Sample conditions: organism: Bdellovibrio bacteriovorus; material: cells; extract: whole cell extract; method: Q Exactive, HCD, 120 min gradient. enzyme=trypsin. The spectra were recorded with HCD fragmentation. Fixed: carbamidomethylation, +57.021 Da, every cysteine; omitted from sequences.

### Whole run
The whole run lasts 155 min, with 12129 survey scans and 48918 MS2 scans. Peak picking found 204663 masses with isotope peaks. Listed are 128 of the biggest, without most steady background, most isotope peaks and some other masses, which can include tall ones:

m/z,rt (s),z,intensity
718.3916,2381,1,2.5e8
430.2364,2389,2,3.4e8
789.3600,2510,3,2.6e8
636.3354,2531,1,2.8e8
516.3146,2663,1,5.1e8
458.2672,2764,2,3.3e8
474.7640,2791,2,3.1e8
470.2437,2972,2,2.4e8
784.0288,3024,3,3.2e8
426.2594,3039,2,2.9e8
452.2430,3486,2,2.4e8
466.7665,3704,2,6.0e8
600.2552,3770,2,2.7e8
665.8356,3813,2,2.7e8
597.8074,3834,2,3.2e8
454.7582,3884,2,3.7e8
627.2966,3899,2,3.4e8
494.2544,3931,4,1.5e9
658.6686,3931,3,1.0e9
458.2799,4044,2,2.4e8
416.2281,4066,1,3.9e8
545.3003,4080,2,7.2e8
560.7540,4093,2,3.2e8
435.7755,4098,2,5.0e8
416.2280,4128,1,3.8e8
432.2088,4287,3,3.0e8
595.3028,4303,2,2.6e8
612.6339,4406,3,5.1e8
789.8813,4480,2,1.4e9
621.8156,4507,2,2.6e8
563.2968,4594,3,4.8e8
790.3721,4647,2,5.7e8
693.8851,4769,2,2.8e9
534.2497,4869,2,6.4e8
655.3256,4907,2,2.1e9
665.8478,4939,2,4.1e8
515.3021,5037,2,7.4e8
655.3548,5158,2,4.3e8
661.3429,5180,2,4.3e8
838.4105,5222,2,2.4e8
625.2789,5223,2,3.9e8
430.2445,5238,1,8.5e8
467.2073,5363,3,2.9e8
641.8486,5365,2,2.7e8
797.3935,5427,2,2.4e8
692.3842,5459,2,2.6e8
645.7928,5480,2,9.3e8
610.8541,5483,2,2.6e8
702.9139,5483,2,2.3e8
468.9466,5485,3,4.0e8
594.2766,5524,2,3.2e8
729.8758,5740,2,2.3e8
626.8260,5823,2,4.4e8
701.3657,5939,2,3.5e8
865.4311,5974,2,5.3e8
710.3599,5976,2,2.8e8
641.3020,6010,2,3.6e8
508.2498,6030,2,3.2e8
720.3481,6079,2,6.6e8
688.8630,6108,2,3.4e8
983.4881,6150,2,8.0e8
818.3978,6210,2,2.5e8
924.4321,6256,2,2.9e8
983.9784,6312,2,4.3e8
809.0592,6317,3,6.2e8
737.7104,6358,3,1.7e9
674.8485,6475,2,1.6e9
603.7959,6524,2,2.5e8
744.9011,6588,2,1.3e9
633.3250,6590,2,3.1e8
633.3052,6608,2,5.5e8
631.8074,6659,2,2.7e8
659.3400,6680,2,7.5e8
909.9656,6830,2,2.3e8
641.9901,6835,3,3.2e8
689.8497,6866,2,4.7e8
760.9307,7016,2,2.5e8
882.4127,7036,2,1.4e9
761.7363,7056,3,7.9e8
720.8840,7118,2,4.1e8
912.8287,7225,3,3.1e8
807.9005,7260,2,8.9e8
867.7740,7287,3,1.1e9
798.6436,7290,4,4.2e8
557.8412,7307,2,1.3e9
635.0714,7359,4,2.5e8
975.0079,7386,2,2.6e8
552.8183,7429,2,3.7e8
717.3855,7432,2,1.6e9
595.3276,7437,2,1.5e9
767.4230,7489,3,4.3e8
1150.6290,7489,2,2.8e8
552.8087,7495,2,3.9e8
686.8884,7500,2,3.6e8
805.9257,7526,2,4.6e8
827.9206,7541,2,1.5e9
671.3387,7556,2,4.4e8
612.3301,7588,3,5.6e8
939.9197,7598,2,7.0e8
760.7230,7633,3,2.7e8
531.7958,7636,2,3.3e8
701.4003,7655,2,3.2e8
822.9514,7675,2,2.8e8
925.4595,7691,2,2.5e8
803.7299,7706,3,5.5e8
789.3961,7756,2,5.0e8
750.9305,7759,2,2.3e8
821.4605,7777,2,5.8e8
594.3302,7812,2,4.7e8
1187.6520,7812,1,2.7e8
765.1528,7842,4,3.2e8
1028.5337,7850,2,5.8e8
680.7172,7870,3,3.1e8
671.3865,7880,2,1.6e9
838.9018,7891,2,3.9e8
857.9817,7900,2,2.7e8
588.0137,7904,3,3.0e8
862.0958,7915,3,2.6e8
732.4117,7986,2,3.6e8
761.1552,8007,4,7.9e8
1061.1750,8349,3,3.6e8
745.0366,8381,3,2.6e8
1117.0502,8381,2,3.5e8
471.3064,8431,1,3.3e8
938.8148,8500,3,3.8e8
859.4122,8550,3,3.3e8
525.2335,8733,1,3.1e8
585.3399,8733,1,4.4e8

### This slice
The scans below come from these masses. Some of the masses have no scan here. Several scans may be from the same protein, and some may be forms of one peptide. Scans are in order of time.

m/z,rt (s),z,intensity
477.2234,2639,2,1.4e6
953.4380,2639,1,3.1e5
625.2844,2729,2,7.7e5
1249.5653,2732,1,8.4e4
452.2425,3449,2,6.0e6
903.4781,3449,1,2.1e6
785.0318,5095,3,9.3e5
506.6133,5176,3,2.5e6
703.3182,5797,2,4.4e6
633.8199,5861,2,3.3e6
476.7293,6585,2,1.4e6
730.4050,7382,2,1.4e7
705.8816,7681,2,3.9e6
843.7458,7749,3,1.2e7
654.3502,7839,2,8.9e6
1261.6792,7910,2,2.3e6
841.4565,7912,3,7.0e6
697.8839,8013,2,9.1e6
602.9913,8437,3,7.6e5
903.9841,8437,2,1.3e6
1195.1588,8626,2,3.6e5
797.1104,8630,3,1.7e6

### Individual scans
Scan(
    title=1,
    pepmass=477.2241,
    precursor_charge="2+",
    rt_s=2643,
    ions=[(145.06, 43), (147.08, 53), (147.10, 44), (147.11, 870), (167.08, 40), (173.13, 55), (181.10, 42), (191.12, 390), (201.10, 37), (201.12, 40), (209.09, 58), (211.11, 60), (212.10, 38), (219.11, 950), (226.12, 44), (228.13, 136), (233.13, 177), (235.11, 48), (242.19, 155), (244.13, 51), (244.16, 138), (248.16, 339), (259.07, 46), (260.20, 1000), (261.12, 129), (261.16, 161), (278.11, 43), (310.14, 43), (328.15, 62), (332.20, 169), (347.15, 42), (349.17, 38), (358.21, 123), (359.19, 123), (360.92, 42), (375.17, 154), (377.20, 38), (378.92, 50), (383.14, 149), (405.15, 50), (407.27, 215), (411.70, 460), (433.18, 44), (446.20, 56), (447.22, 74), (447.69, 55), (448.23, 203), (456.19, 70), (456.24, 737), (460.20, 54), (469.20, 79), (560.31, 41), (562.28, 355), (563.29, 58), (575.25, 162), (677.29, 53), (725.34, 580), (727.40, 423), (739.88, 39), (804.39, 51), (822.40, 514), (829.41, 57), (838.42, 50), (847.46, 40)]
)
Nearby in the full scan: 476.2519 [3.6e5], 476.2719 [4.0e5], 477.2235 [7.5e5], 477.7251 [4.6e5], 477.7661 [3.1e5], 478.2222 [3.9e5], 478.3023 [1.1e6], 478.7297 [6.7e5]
Potential peptides: {"MPYNAETK": "99%"}
Protein: Uncharacterized protein (Bd3248, Q6MIB7)
What each peak is: 147.11 (y1), 201.10 (a2), 248.16 (y2), 359.19 (y3-18), 375.17 (int PYN), 377.20 (y3), 411.70 (y7^2), 446.20 (int PYNA), 448.23 (y4), 562.28 (y5), 575.25 (int PYNAE), 725.34 (y6), 804.39 (y7-18), 822.40 (y7)

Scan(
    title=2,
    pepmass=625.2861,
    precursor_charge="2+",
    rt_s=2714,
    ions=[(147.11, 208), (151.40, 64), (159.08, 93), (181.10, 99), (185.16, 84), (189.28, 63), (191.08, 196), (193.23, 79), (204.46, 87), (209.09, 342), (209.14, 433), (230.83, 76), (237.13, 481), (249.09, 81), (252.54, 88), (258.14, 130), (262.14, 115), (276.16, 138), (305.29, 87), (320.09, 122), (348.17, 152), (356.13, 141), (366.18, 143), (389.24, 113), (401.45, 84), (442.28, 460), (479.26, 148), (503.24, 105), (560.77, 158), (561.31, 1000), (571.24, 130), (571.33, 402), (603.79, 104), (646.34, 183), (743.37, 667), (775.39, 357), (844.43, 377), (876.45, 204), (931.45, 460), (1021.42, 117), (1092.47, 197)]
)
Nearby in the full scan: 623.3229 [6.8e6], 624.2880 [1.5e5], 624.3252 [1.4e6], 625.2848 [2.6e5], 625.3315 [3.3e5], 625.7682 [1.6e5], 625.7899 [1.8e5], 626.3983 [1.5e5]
Potential peptides: {"EPM[Oxidation]TEEQLEK": "99%"}
Protein: Uncharacterized protein (Bd0609, Q6MQ72)
What each peak is: 147.11 (y1), 209.09 (b2-18), 258.14 (y2-18), 276.16 (y2), 356.13 (b3-18), 389.24 (y3), 503.24 (y8-18^2), 560.77 (y9^2), 646.34 (y5), 775.39 (y6)

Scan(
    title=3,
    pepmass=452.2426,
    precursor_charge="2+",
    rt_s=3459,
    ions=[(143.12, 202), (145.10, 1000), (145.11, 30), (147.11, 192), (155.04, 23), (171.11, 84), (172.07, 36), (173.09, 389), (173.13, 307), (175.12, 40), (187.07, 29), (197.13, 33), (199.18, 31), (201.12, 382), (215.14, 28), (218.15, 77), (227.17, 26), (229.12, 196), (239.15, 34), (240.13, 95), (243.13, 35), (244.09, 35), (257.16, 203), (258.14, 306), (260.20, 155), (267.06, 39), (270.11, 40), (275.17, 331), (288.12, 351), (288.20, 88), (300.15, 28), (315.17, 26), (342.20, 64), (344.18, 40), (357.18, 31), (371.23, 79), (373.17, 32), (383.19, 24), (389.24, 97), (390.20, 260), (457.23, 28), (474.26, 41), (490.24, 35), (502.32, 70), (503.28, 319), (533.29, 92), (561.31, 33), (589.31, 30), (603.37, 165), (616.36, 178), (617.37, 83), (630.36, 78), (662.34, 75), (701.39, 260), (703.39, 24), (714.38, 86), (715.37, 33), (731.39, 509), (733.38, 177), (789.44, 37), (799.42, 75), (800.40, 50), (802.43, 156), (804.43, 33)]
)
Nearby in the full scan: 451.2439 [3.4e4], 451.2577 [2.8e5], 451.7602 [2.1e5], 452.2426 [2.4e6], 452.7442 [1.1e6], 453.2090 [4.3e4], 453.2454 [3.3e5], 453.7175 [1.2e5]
Potential peptides: {"TADILDQK": "99%"}
Protein: Uncharacterized protein (Bd3248, Q6MIB7)
What each peak is: 145.10 (a2), 147.11 (y1), 173.09 (b2), 187.07 (int AD), 199.18 (int IL-28), 201.12 (int DI-28), 227.17 (int IL), 229.12 (int DI), 244.09 (int DQ), 257.16 (y2-18), 258.14 (y2-17), 270.11 (b3-18), 275.17 (y2), 288.12 (b3), 300.15 (int ADI), 342.20 (int DIL), 357.18 (int LDQ), 373.17 (y3-17), 383.19 (b4-18), 390.20 (y3), 457.23 (int DILD), 503.28 (y4), 616.36 (y5), 731.39 (y6), 802.43 (y7)

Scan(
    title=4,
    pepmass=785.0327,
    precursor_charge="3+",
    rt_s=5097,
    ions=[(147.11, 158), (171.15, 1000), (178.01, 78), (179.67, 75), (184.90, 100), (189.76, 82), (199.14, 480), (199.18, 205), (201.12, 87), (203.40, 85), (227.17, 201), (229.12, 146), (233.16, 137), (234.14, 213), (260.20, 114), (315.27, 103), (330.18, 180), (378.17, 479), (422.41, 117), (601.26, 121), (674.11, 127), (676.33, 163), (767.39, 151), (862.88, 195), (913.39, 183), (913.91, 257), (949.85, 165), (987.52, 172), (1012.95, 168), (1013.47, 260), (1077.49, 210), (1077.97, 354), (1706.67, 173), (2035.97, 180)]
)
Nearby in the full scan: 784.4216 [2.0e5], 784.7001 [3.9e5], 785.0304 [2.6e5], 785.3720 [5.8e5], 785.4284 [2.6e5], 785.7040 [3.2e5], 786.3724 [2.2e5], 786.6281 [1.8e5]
Potential peptides: {"VVEAQTYCFNEDRTELYSK at M+1": "90%"}
Protein: Uncharacterized protein (Bd3248, Q6MIB7)
What each peak is: 147.11 (y1), 171.15 (a2), 199.14 (b2), 234.14 (y2), 862.88 (y13^2), 1012.95 (y16^2), 1077.49 (y17^2)

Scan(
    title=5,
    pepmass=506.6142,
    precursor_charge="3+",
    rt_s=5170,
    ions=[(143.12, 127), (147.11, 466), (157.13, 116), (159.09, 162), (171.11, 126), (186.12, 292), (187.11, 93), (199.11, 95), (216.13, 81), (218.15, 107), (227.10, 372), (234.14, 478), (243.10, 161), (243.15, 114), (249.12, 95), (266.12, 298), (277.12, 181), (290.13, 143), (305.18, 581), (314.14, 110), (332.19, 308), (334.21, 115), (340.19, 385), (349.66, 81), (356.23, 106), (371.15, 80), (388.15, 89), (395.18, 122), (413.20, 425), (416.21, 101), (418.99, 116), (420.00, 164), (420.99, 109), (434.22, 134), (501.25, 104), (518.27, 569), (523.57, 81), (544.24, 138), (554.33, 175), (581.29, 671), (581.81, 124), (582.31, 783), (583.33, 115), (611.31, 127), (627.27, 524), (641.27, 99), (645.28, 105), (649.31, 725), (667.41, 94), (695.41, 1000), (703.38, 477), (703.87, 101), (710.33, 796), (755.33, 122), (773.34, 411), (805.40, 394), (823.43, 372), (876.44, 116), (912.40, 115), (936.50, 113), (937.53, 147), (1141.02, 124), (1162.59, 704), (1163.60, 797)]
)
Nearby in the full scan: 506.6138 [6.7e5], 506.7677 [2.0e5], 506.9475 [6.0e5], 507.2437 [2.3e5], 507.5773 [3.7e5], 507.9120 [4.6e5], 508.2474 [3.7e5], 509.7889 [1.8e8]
Potential peptides: {"LGGKPELLEFEASK": "99%"}
Protein: Uncharacterized protein (Bd3248, Q6MIB7)
What each peak is: 143.12 (a2), 147.11 (y1), 171.11 (b2), 216.13 (y2-18), 234.14 (y2), 243.15 (int GGK), 305.18 (y3), 340.19 (int PEL), 356.23 (b4), 416.21 (y4-18), 434.22 (y4), 581.29 (y5), 581.81 (y10^2), 582.31 (int PELLE), 667.41 (a7), 695.41 (b7), 710.33 (y6), 805.40 (y7-18), 823.43 (y7), 936.50 (y8), 937.53 (b9), 1162.59 (y10), 1163.60 (y10 M+1)

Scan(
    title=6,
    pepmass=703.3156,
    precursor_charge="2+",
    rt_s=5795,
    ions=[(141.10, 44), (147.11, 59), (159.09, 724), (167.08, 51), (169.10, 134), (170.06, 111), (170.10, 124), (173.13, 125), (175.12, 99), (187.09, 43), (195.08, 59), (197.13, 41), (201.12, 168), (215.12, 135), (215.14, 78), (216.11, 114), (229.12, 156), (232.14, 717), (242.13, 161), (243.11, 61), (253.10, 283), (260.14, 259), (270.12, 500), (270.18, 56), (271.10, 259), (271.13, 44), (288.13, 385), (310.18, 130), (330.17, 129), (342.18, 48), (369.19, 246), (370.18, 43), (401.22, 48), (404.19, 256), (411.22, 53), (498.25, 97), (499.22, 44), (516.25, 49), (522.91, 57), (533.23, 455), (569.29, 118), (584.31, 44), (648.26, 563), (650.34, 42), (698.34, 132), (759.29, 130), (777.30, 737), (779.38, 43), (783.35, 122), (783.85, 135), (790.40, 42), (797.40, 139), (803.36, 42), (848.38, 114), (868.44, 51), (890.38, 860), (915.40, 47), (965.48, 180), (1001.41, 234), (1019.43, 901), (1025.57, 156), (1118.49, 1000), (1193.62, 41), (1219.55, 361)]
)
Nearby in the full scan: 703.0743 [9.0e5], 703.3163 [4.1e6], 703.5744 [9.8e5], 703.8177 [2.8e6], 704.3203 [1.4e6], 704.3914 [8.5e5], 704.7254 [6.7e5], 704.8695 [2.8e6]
Potential peptides: {"WTVELEDEGDGR": "99%"}
Protein: Uncharacterized protein (Bd0609, Q6MQ72)
What each peak is: 159.09 (imm(W)), 173.13 (int TV-28), 175.12 (y1), 201.12 (int TV), 229.12 (int VE), 232.14 (y2), 260.14 (a2), 270.12 (b2-18), 288.13 (b2), 330.17 (int TVE), 369.19 (b3-18), 404.19 (y4), 516.25 (b4), 533.23 (y5), 648.26 (y6), 759.29 (y7-18), 777.30 (y7), 890.38 (y8), 1001.41 (y9-18), 1019.43 (y9), 1118.49 (y10), 1219.55 (y11)

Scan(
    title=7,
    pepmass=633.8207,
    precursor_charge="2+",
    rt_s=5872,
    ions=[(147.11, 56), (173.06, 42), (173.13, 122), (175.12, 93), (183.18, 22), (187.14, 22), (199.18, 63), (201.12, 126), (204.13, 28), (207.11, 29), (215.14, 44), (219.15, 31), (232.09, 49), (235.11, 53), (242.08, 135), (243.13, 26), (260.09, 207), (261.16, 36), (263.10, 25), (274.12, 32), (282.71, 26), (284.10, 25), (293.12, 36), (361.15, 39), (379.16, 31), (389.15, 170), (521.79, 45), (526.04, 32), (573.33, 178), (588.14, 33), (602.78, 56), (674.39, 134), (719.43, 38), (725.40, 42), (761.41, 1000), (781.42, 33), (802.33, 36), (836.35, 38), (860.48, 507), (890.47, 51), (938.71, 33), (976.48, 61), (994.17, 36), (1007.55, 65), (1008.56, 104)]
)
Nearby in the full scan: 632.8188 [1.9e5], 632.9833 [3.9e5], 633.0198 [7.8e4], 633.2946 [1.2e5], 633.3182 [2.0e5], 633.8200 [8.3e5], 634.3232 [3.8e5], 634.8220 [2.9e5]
Potential peptides: {"DGSFVSTGELVR": "99%"}
Protein: Uncharacterized protein (Bd3248, Q6MIB7)
What each peak is: 173.06 (b2), 175.12 (y1), 207.11 (int SF-28), 215.14 (int EL-28), 232.09 (a3), 235.11 (int SF), 242.08 (b3-18), 243.13 (int EL), 260.09 (b3), 389.15 (b4-18), 573.33 (y5), 674.39 (y6), 761.41 (y7), 860.48 (y8), 1007.55 (y9)

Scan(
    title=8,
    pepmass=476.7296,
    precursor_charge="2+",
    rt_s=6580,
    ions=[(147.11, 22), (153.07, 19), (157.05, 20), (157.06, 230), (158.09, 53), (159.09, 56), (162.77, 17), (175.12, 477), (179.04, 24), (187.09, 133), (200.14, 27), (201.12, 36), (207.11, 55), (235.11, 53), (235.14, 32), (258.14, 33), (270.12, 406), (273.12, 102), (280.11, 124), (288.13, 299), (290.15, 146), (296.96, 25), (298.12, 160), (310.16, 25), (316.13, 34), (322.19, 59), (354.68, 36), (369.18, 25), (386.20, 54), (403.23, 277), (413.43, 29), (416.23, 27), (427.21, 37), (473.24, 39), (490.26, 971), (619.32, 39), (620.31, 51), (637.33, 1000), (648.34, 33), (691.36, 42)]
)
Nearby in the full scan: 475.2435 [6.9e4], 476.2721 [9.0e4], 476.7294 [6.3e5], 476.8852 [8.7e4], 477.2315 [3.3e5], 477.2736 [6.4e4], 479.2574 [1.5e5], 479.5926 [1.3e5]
Potential peptides: {"EWFSLDR": "99%"}
Protein: Uncharacterized protein (Bd3248, Q6MIB7)
What each peak is: 158.09 (y1-17), 159.09 (imm(W)), 175.12 (y1), 201.12 (int SL), 207.11 (int FS-28), 235.11 (int FS), 273.12 (y2-17), 288.13 (a2), 290.15 (y2), 298.12 (b2-18), 310.16 (y5-18^2), 316.13 (b2), 386.20 (y3-17), 403.23 (y3), 473.24 (y4-17), 490.26 (y4), 619.32 (y5-18), 637.33 (y5)

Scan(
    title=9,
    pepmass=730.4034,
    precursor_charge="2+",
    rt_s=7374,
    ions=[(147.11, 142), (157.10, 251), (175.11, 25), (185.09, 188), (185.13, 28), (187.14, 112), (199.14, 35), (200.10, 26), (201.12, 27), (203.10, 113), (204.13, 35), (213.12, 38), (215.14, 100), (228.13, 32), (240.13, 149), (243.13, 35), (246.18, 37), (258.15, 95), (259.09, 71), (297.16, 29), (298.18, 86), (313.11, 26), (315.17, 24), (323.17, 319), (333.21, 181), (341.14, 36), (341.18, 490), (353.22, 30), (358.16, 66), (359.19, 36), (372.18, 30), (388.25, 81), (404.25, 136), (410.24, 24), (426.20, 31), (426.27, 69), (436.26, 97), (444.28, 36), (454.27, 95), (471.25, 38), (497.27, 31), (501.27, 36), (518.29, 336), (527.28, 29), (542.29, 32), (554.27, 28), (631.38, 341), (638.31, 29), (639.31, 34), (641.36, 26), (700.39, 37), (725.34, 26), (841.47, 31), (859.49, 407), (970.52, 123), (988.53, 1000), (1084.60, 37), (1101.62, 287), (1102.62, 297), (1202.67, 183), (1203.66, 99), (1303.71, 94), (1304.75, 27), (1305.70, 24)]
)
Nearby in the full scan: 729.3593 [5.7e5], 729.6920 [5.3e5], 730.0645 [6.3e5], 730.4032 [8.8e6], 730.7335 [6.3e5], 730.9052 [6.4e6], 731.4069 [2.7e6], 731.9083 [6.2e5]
Potential peptides: {"GVTTIEEVLNASVK": "99%"}
Protein: Type IV pilus biogenesis protein PilB (pilB, Q6MMW4)
What each peak is: 147.11 (y1), 157.10 (b2), 175.11 (int TT-28), 185.09 (int TT-18), 187.14 (int TI-28), 201.12 (int VT), 203.10 (int TT), 215.14 (int TI), 228.13 (int LN), 240.13 (b3-18), 243.13 (int IE), 246.18 (y2), 258.15 (b3), 259.09 (int EE), 333.21 (y3), 341.18 (b4-18), 358.16 (int EEV), 359.19 (b4), 372.18 (int IEE), 404.25 (y4), 454.27 (b5-18), 471.25 (int IEEV), 501.27 (y5-17), 518.29 (y5), 631.38 (y6), 841.47 (y8-18), 859.49 (y8), 970.52 (y9-18), 988.53 (y9), 1084.60 (y10-17), 1101.62 (y10), 1102.62 (y10 M+1), 1202.67 (y11), 1303.71 (y12)

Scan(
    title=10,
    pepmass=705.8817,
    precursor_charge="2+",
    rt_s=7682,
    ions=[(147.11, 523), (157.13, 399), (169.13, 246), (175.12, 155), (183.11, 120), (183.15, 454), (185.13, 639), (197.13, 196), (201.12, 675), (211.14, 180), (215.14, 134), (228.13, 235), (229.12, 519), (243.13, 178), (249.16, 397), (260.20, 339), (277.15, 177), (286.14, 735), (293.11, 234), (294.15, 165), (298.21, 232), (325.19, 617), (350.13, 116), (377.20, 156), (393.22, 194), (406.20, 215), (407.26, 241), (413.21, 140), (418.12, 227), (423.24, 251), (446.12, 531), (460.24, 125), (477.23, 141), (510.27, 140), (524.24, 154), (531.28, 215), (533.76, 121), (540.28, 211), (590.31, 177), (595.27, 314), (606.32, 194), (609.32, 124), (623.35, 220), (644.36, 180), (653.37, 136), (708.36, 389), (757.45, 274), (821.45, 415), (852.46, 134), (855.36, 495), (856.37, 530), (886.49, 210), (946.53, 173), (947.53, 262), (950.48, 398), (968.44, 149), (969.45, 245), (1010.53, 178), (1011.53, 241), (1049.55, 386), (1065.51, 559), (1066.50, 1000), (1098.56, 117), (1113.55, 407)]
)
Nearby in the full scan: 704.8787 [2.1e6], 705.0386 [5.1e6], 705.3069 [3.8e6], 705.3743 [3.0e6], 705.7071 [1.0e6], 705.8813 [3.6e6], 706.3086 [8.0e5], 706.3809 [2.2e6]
Potential peptides: {"LAIYELLAM[Oxidation]TEK": "99%"}
Protein: Type IV pilus biogenesis protein PilB (pilB, Q6MMW4)
What each peak is: 147.11 (y1), 157.13 (a2), 185.13 (b2), 298.21 (b3), 377.20 (y3), 406.20 (int IYE), 460.24 (y4-64), 477.23 (int AIYE), 524.24 (y4), 590.31 (b5), 595.27 (y5), 644.36 (y6-64), 708.36 (y6), 757.45 (y7-64), 821.45 (y7), 886.49 (y8-64), 950.48 (y8), 1049.55 (y9-64), 1113.55 (y9)

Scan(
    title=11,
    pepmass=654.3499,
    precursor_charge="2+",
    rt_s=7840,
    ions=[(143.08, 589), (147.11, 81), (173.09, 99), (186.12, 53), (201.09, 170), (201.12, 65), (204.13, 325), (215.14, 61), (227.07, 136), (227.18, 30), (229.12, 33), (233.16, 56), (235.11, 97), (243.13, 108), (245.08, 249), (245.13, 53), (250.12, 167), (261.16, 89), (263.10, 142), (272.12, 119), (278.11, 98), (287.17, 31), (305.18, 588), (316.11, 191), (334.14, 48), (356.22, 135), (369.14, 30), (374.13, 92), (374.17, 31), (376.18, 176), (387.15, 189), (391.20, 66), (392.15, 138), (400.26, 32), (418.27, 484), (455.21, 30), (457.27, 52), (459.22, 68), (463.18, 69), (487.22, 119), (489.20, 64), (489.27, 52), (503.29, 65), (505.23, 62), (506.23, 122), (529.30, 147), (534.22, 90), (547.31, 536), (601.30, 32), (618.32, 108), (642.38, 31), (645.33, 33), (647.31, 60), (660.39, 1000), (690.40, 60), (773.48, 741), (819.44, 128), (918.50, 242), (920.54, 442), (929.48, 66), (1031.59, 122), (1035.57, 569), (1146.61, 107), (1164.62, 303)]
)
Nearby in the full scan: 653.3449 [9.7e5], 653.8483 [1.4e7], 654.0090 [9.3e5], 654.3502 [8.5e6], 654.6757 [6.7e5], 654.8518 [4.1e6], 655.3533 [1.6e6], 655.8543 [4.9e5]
Potential peptides: unidentified
Part of the spectrum fits: AAEDFLLELTGK (2+, m/z 653.85): 143.08 (b2), 147.11 (y1), 204.13 (y2), 272.12 (b3), 305.18 (y3), 387.15 (b4), 418.27 (y4), 534.22 (b5), 547.31 (y5), 660.39 (y6), 773.48 (y7), 920.54 (y8), 1035.57 (y9), 1164.62 (y10)

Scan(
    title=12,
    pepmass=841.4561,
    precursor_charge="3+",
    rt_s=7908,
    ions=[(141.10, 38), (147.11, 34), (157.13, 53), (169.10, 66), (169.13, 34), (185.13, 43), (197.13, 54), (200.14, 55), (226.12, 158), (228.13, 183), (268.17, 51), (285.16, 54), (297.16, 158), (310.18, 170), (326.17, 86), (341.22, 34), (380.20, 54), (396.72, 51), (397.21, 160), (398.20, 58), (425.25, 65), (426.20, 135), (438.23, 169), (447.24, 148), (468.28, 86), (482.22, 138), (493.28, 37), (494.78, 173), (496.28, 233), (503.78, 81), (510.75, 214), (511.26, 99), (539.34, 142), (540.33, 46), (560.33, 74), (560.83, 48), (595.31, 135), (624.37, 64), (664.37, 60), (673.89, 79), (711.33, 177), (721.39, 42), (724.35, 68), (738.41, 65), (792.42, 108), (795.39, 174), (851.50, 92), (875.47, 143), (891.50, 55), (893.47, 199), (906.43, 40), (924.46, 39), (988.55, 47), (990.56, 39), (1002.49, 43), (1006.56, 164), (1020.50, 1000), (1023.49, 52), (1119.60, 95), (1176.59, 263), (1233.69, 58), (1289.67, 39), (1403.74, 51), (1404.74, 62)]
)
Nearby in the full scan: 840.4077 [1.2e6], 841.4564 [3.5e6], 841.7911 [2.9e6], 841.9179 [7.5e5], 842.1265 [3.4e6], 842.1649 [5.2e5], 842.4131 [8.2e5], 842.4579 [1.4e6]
Potential peptides: {"APVEVPAQTLLNLGVPQAEIGDYK": "98%"}
Protein: Type IV pilus biogenesis protein PilB (pilB, Q6MMW4)
What each peak is: 141.10 (a2), 147.11 (y1), 169.10 (b2), 169.13 (int PV-28), 197.13 (int PV), 200.14 (int LN-28), 226.12 (int PQ), 228.13 (int LN), 268.17 (b3), 285.16 (int NLG), 297.16 (int PAQ), 310.18 (y2), 326.17 (int PVE), 341.22 (int LLN), 397.21 (b4), 398.20 (int PAQT), 426.20 (int PQAE), 468.28 (a5), 482.22 (y4), 496.28 (b5), 510.75 (y9^2), 595.31 (y5), 624.37 (int PAQTLL), 664.37 (b7), 724.35 (y6), 792.42 (b8), 795.39 (y7), 875.47 (b9-18), 893.47 (b9), 906.43 (y8-17), 988.55 (b10-18), 1002.49 (y9-18), 1006.56 (b10), 1020.50 (y9), 1176.59 (y11), 1233.69 (b12), 1289.67 (y12)

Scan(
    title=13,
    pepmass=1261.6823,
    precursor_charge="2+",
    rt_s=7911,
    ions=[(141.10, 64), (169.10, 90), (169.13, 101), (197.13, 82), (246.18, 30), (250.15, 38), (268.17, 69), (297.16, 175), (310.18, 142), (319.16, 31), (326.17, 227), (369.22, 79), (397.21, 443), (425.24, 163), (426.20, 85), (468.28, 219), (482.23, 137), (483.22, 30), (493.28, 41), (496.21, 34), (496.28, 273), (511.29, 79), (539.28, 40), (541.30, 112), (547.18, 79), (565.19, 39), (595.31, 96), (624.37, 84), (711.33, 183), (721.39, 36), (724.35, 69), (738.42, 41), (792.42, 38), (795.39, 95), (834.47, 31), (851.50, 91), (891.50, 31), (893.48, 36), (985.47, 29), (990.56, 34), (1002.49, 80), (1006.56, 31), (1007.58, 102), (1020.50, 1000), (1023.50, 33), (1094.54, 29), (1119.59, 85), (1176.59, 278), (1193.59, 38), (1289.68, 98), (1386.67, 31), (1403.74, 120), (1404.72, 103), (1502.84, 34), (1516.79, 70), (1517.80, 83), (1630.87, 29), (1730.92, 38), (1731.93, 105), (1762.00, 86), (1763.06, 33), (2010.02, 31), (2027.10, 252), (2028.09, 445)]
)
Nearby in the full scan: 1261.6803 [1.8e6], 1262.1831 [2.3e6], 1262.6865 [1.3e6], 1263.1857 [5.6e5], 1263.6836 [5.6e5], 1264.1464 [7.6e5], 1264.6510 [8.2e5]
Same neutral mass as scan 12, in a different charge state and at about the same time. Shared peaks include that scan's y2, y4, y5, y6, y7, y9, y11 and y12.
Potential peptides: {"APVEVPAQTLLNLGVPQAEIGDYK": "99%"}
Protein: Type IV pilus biogenesis protein PilB (pilB, Q6MMW4)
What each peak is: 141.10 (a2), 169.10 (b2), 169.13 (int PV-28), 197.13 (int PV), 250.15 (b3-18), 268.17 (b3), 297.16 (int PAQ), 310.18 (y2), 326.17 (int PVE), 369.22 (a4), 397.21 (b4), 425.24 (int PVEV), 426.20 (int PQAE), 468.28 (a5), 482.23 (y4), 496.28 (b5), 539.28 (int PQAEI), 595.31 (y5), 624.37 (int PAQTLL), 724.35 (y6), 792.42 (b8), 795.39 (y7), 893.48 (b9), 1002.49 (y9-18), 1006.56 (b10), 1020.50 (y9), 1119.59 (y10), 1176.59 (y11), 1289.68 (y12), 1386.67 (y13-17), 1403.74 (y13), 1502.84 (b15), 1516.79 (y14), 1517.80 (y14 M+1), 1730.92 (y16), 2010.02 (y19-17), 2027.10 (y19), 2028.09 (y19 M+1)

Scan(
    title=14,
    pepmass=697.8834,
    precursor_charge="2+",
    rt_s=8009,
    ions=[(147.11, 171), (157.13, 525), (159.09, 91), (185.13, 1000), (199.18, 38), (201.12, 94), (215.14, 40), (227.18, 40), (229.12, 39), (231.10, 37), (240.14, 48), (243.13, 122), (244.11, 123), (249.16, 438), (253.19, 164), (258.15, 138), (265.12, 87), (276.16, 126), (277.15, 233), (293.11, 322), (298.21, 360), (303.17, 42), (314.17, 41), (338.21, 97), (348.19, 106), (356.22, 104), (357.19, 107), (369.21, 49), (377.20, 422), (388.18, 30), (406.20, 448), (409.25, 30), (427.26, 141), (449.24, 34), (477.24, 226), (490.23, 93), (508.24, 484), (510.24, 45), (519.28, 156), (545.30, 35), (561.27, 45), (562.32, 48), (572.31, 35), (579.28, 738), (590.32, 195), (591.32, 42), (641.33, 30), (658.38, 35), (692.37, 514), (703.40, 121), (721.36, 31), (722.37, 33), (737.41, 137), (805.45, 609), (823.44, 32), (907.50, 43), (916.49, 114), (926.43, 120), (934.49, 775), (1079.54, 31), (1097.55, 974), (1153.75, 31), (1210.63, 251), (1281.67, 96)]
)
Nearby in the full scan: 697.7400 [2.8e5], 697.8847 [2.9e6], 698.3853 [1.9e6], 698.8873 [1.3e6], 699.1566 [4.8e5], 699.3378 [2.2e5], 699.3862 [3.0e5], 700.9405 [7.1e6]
Against scan 10, the neutral mass is about 16.00 Da lighter. Recurring here: scan 10's b2, b3, b5, y1 and y3. Moved by the same mass: that scan's y4 to 508.24, y5 to 579.28, y6 to 692.37, y7 to 805.45, y8 to 934.49.
Potential peptides: {"LAIYELLAMTEK": "99%"}
Protein: Type IV pilus biogenesis protein PilB (pilB, Q6MMW4)
What each peak is: 147.11 (y1), 157.13 (a2), 185.13 (b2), 199.18 (int LL-28), 215.14 (int EL-28), 227.18 (int LL), 231.10 (int TE), 243.13 (int EL), 249.16 (int IY-28), 258.15 (y2-18), 265.12 (int YE-28), 276.16 (y2), 277.15 (int IY), 293.11 (int YE), 298.21 (b3), 338.21 (int ELL-18), 348.19 (int AIY), 356.22 (int ELL), 377.20 (y3), 388.18 (int IYE-18), 406.20 (int IYE), 427.26 (int ELLA), 477.24 (int AIYE), 490.23 (y4-18), 508.24 (y4), 519.28 (int IYEL), 561.27 (y5-18), 562.32 (a5), 572.31 (b5-18), 579.28 (y5), 590.32 (b5), 692.37 (y6), 703.40 (b6), 805.45 (y7), 916.49 (y8-18), 934.49 (y8), 1079.54 (y9-18), 1097.55 (y9), 1210.63 (y10), 1281.67 (y11)

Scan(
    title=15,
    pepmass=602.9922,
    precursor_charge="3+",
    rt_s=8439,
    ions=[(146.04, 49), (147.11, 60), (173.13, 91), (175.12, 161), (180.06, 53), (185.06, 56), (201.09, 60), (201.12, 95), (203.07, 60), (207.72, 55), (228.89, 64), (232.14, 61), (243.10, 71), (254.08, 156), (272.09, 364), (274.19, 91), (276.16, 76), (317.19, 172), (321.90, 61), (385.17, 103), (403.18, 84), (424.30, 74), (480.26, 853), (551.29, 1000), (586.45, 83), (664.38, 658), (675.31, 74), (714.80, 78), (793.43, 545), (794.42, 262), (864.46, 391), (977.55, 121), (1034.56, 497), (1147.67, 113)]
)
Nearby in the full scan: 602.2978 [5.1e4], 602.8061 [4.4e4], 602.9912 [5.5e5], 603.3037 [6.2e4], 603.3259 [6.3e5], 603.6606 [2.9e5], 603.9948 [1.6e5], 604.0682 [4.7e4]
Potential peptides: {"DSSLVSAIGLAELAYAAR": "99%"}
Protein: Putative glutamine transport system permease protein GlnP (glnP, Q6MPM4)
What each peak is: 173.13 (int SL-28), 175.12 (y1), 185.06 (b2-18), 201.09 (int AE), 201.12 (int SL), 203.07 (b2), 272.09 (b3-18), 317.19 (y3), 385.17 (b4-18), 403.18 (b4), 480.26 (y4), 551.29 (y5), 664.38 (y6), 864.46 (y8), 977.55 (y9), 1034.56 (y10)

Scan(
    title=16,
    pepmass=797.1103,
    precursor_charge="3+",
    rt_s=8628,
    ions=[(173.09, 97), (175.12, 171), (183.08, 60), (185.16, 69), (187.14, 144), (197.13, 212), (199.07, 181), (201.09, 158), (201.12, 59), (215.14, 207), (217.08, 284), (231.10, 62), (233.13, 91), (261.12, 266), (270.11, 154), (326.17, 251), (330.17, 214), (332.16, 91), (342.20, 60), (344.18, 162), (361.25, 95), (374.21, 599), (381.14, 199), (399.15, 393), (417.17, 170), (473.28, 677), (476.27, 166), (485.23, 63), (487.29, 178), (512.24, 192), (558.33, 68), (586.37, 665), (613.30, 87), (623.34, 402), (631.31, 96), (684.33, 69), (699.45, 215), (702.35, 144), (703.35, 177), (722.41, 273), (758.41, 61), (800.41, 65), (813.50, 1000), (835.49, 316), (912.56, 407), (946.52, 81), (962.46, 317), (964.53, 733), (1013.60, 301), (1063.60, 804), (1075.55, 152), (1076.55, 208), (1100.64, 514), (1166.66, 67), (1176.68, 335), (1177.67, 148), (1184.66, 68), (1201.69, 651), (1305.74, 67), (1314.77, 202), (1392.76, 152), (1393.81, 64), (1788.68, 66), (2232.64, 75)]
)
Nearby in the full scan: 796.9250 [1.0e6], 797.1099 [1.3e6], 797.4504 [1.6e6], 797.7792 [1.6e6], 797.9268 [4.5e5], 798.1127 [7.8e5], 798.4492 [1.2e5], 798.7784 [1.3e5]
Potential peptides: {"LTEMGVAPYIITSTVNLIVAQR": "99%"}
Protein: Type IV pilus biogenesis protein PilB (pilB, Q6MMW4)
What each peak is: 175.12 (y1), 187.14 (a2), 197.13 (b2-18), 201.12 (int TV), 215.14 (b2), 231.10 (int TE), 233.13 (int PY-28), 261.12 (int PY), 326.17 (b3-18), 332.16 (int APY), 344.18 (b3), 374.21 (y3), 473.28 (y4), 487.29 (int PYII), 586.37 (y5), 613.30 (b6-18), 631.31 (b6), 684.33 (b7-18), 699.45 (y6), 702.35 (b7), 813.50 (y7), 835.49 (y15-18^2), 912.56 (y8), 962.46 (b9), 1013.60 (y9), 1075.55 (b10), 1100.64 (y10), 1184.66 (y11-17), 1201.69 (y11), 1314.77 (y12)

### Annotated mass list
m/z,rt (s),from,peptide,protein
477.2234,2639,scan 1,MPYNAETK,Uncharacterized protein (Q6MIB7)
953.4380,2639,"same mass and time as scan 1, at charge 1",MPYNAETK,Uncharacterized protein (Q6MIB7)
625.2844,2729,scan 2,EPM[Oxidation]TEEQLEK,Uncharacterized protein (Q6MQ72)
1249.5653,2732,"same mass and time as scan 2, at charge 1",EPM[Oxidation]TEEQLEK,Uncharacterized protein (Q6MQ72)
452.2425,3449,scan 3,TADILDQK,Uncharacterized protein (Q6MIB7)
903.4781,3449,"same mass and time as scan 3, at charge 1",TADILDQK,Uncharacterized protein (Q6MIB7)
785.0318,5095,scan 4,VVEAQTYCFNEDRTELYSK at M+1,Uncharacterized protein (Q6MIB7)
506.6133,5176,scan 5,LGGKPELLEFEASK,Uncharacterized protein (Q6MIB7)
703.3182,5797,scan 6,WTVELEDEGDGR,Uncharacterized protein (Q6MQ72)
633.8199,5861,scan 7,DGSFVSTGELVR,Uncharacterized protein (Q6MIB7)
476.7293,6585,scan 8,EWFSLDR,Uncharacterized protein (Q6MIB7)
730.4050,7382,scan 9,GVTTIEEVLNASVK,pilB
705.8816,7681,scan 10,LAIYELLAM[Oxidation]TEK,pilB
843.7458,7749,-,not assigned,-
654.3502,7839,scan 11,not assigned,-
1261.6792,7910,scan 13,APVEVPAQTLLNLGVPQAEIGDYK,pilB
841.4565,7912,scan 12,APVEVPAQTLLNLGVPQAEIGDYK,pilB
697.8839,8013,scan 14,LAIYELLAMTEK,pilB
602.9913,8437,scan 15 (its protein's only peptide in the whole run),DSSLVSAIGLAELAYAAR,glnP (rests on one peptide)
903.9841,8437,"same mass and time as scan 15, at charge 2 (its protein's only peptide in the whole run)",DSSLVSAIGLAELAYAAR,glnP (rests on one peptide)
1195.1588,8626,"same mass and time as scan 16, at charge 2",LTEMGVAPYIITSTVNLIVAQR,pilB
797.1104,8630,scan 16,LTEMGVAPYIITSTVNLIVAQR,pilB

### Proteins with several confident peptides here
- Scans 1, 3, 4, 5, 7 and 8: 6 peptides of Uncharacterized protein (Bd3248, Q6MIB7). These scans cover residues 1-27, 45-52, 63-83 and 88-99 of its 106 residues.
- Scans 2 and 6: 2 peptides of Uncharacterized protein (Bd0609, Q6MQ72). These scans cover residues 53-62 and 78-89 of its 127 residues.
- Scans 9, 10, 12, 13, 14 and 16: 4 peptides of Type IV pilus biogenesis protein PilB (pilB, Q6MMW4). These scans cover residues 429-450, 461-484, 503-514 and 551-564 of its 566 residues.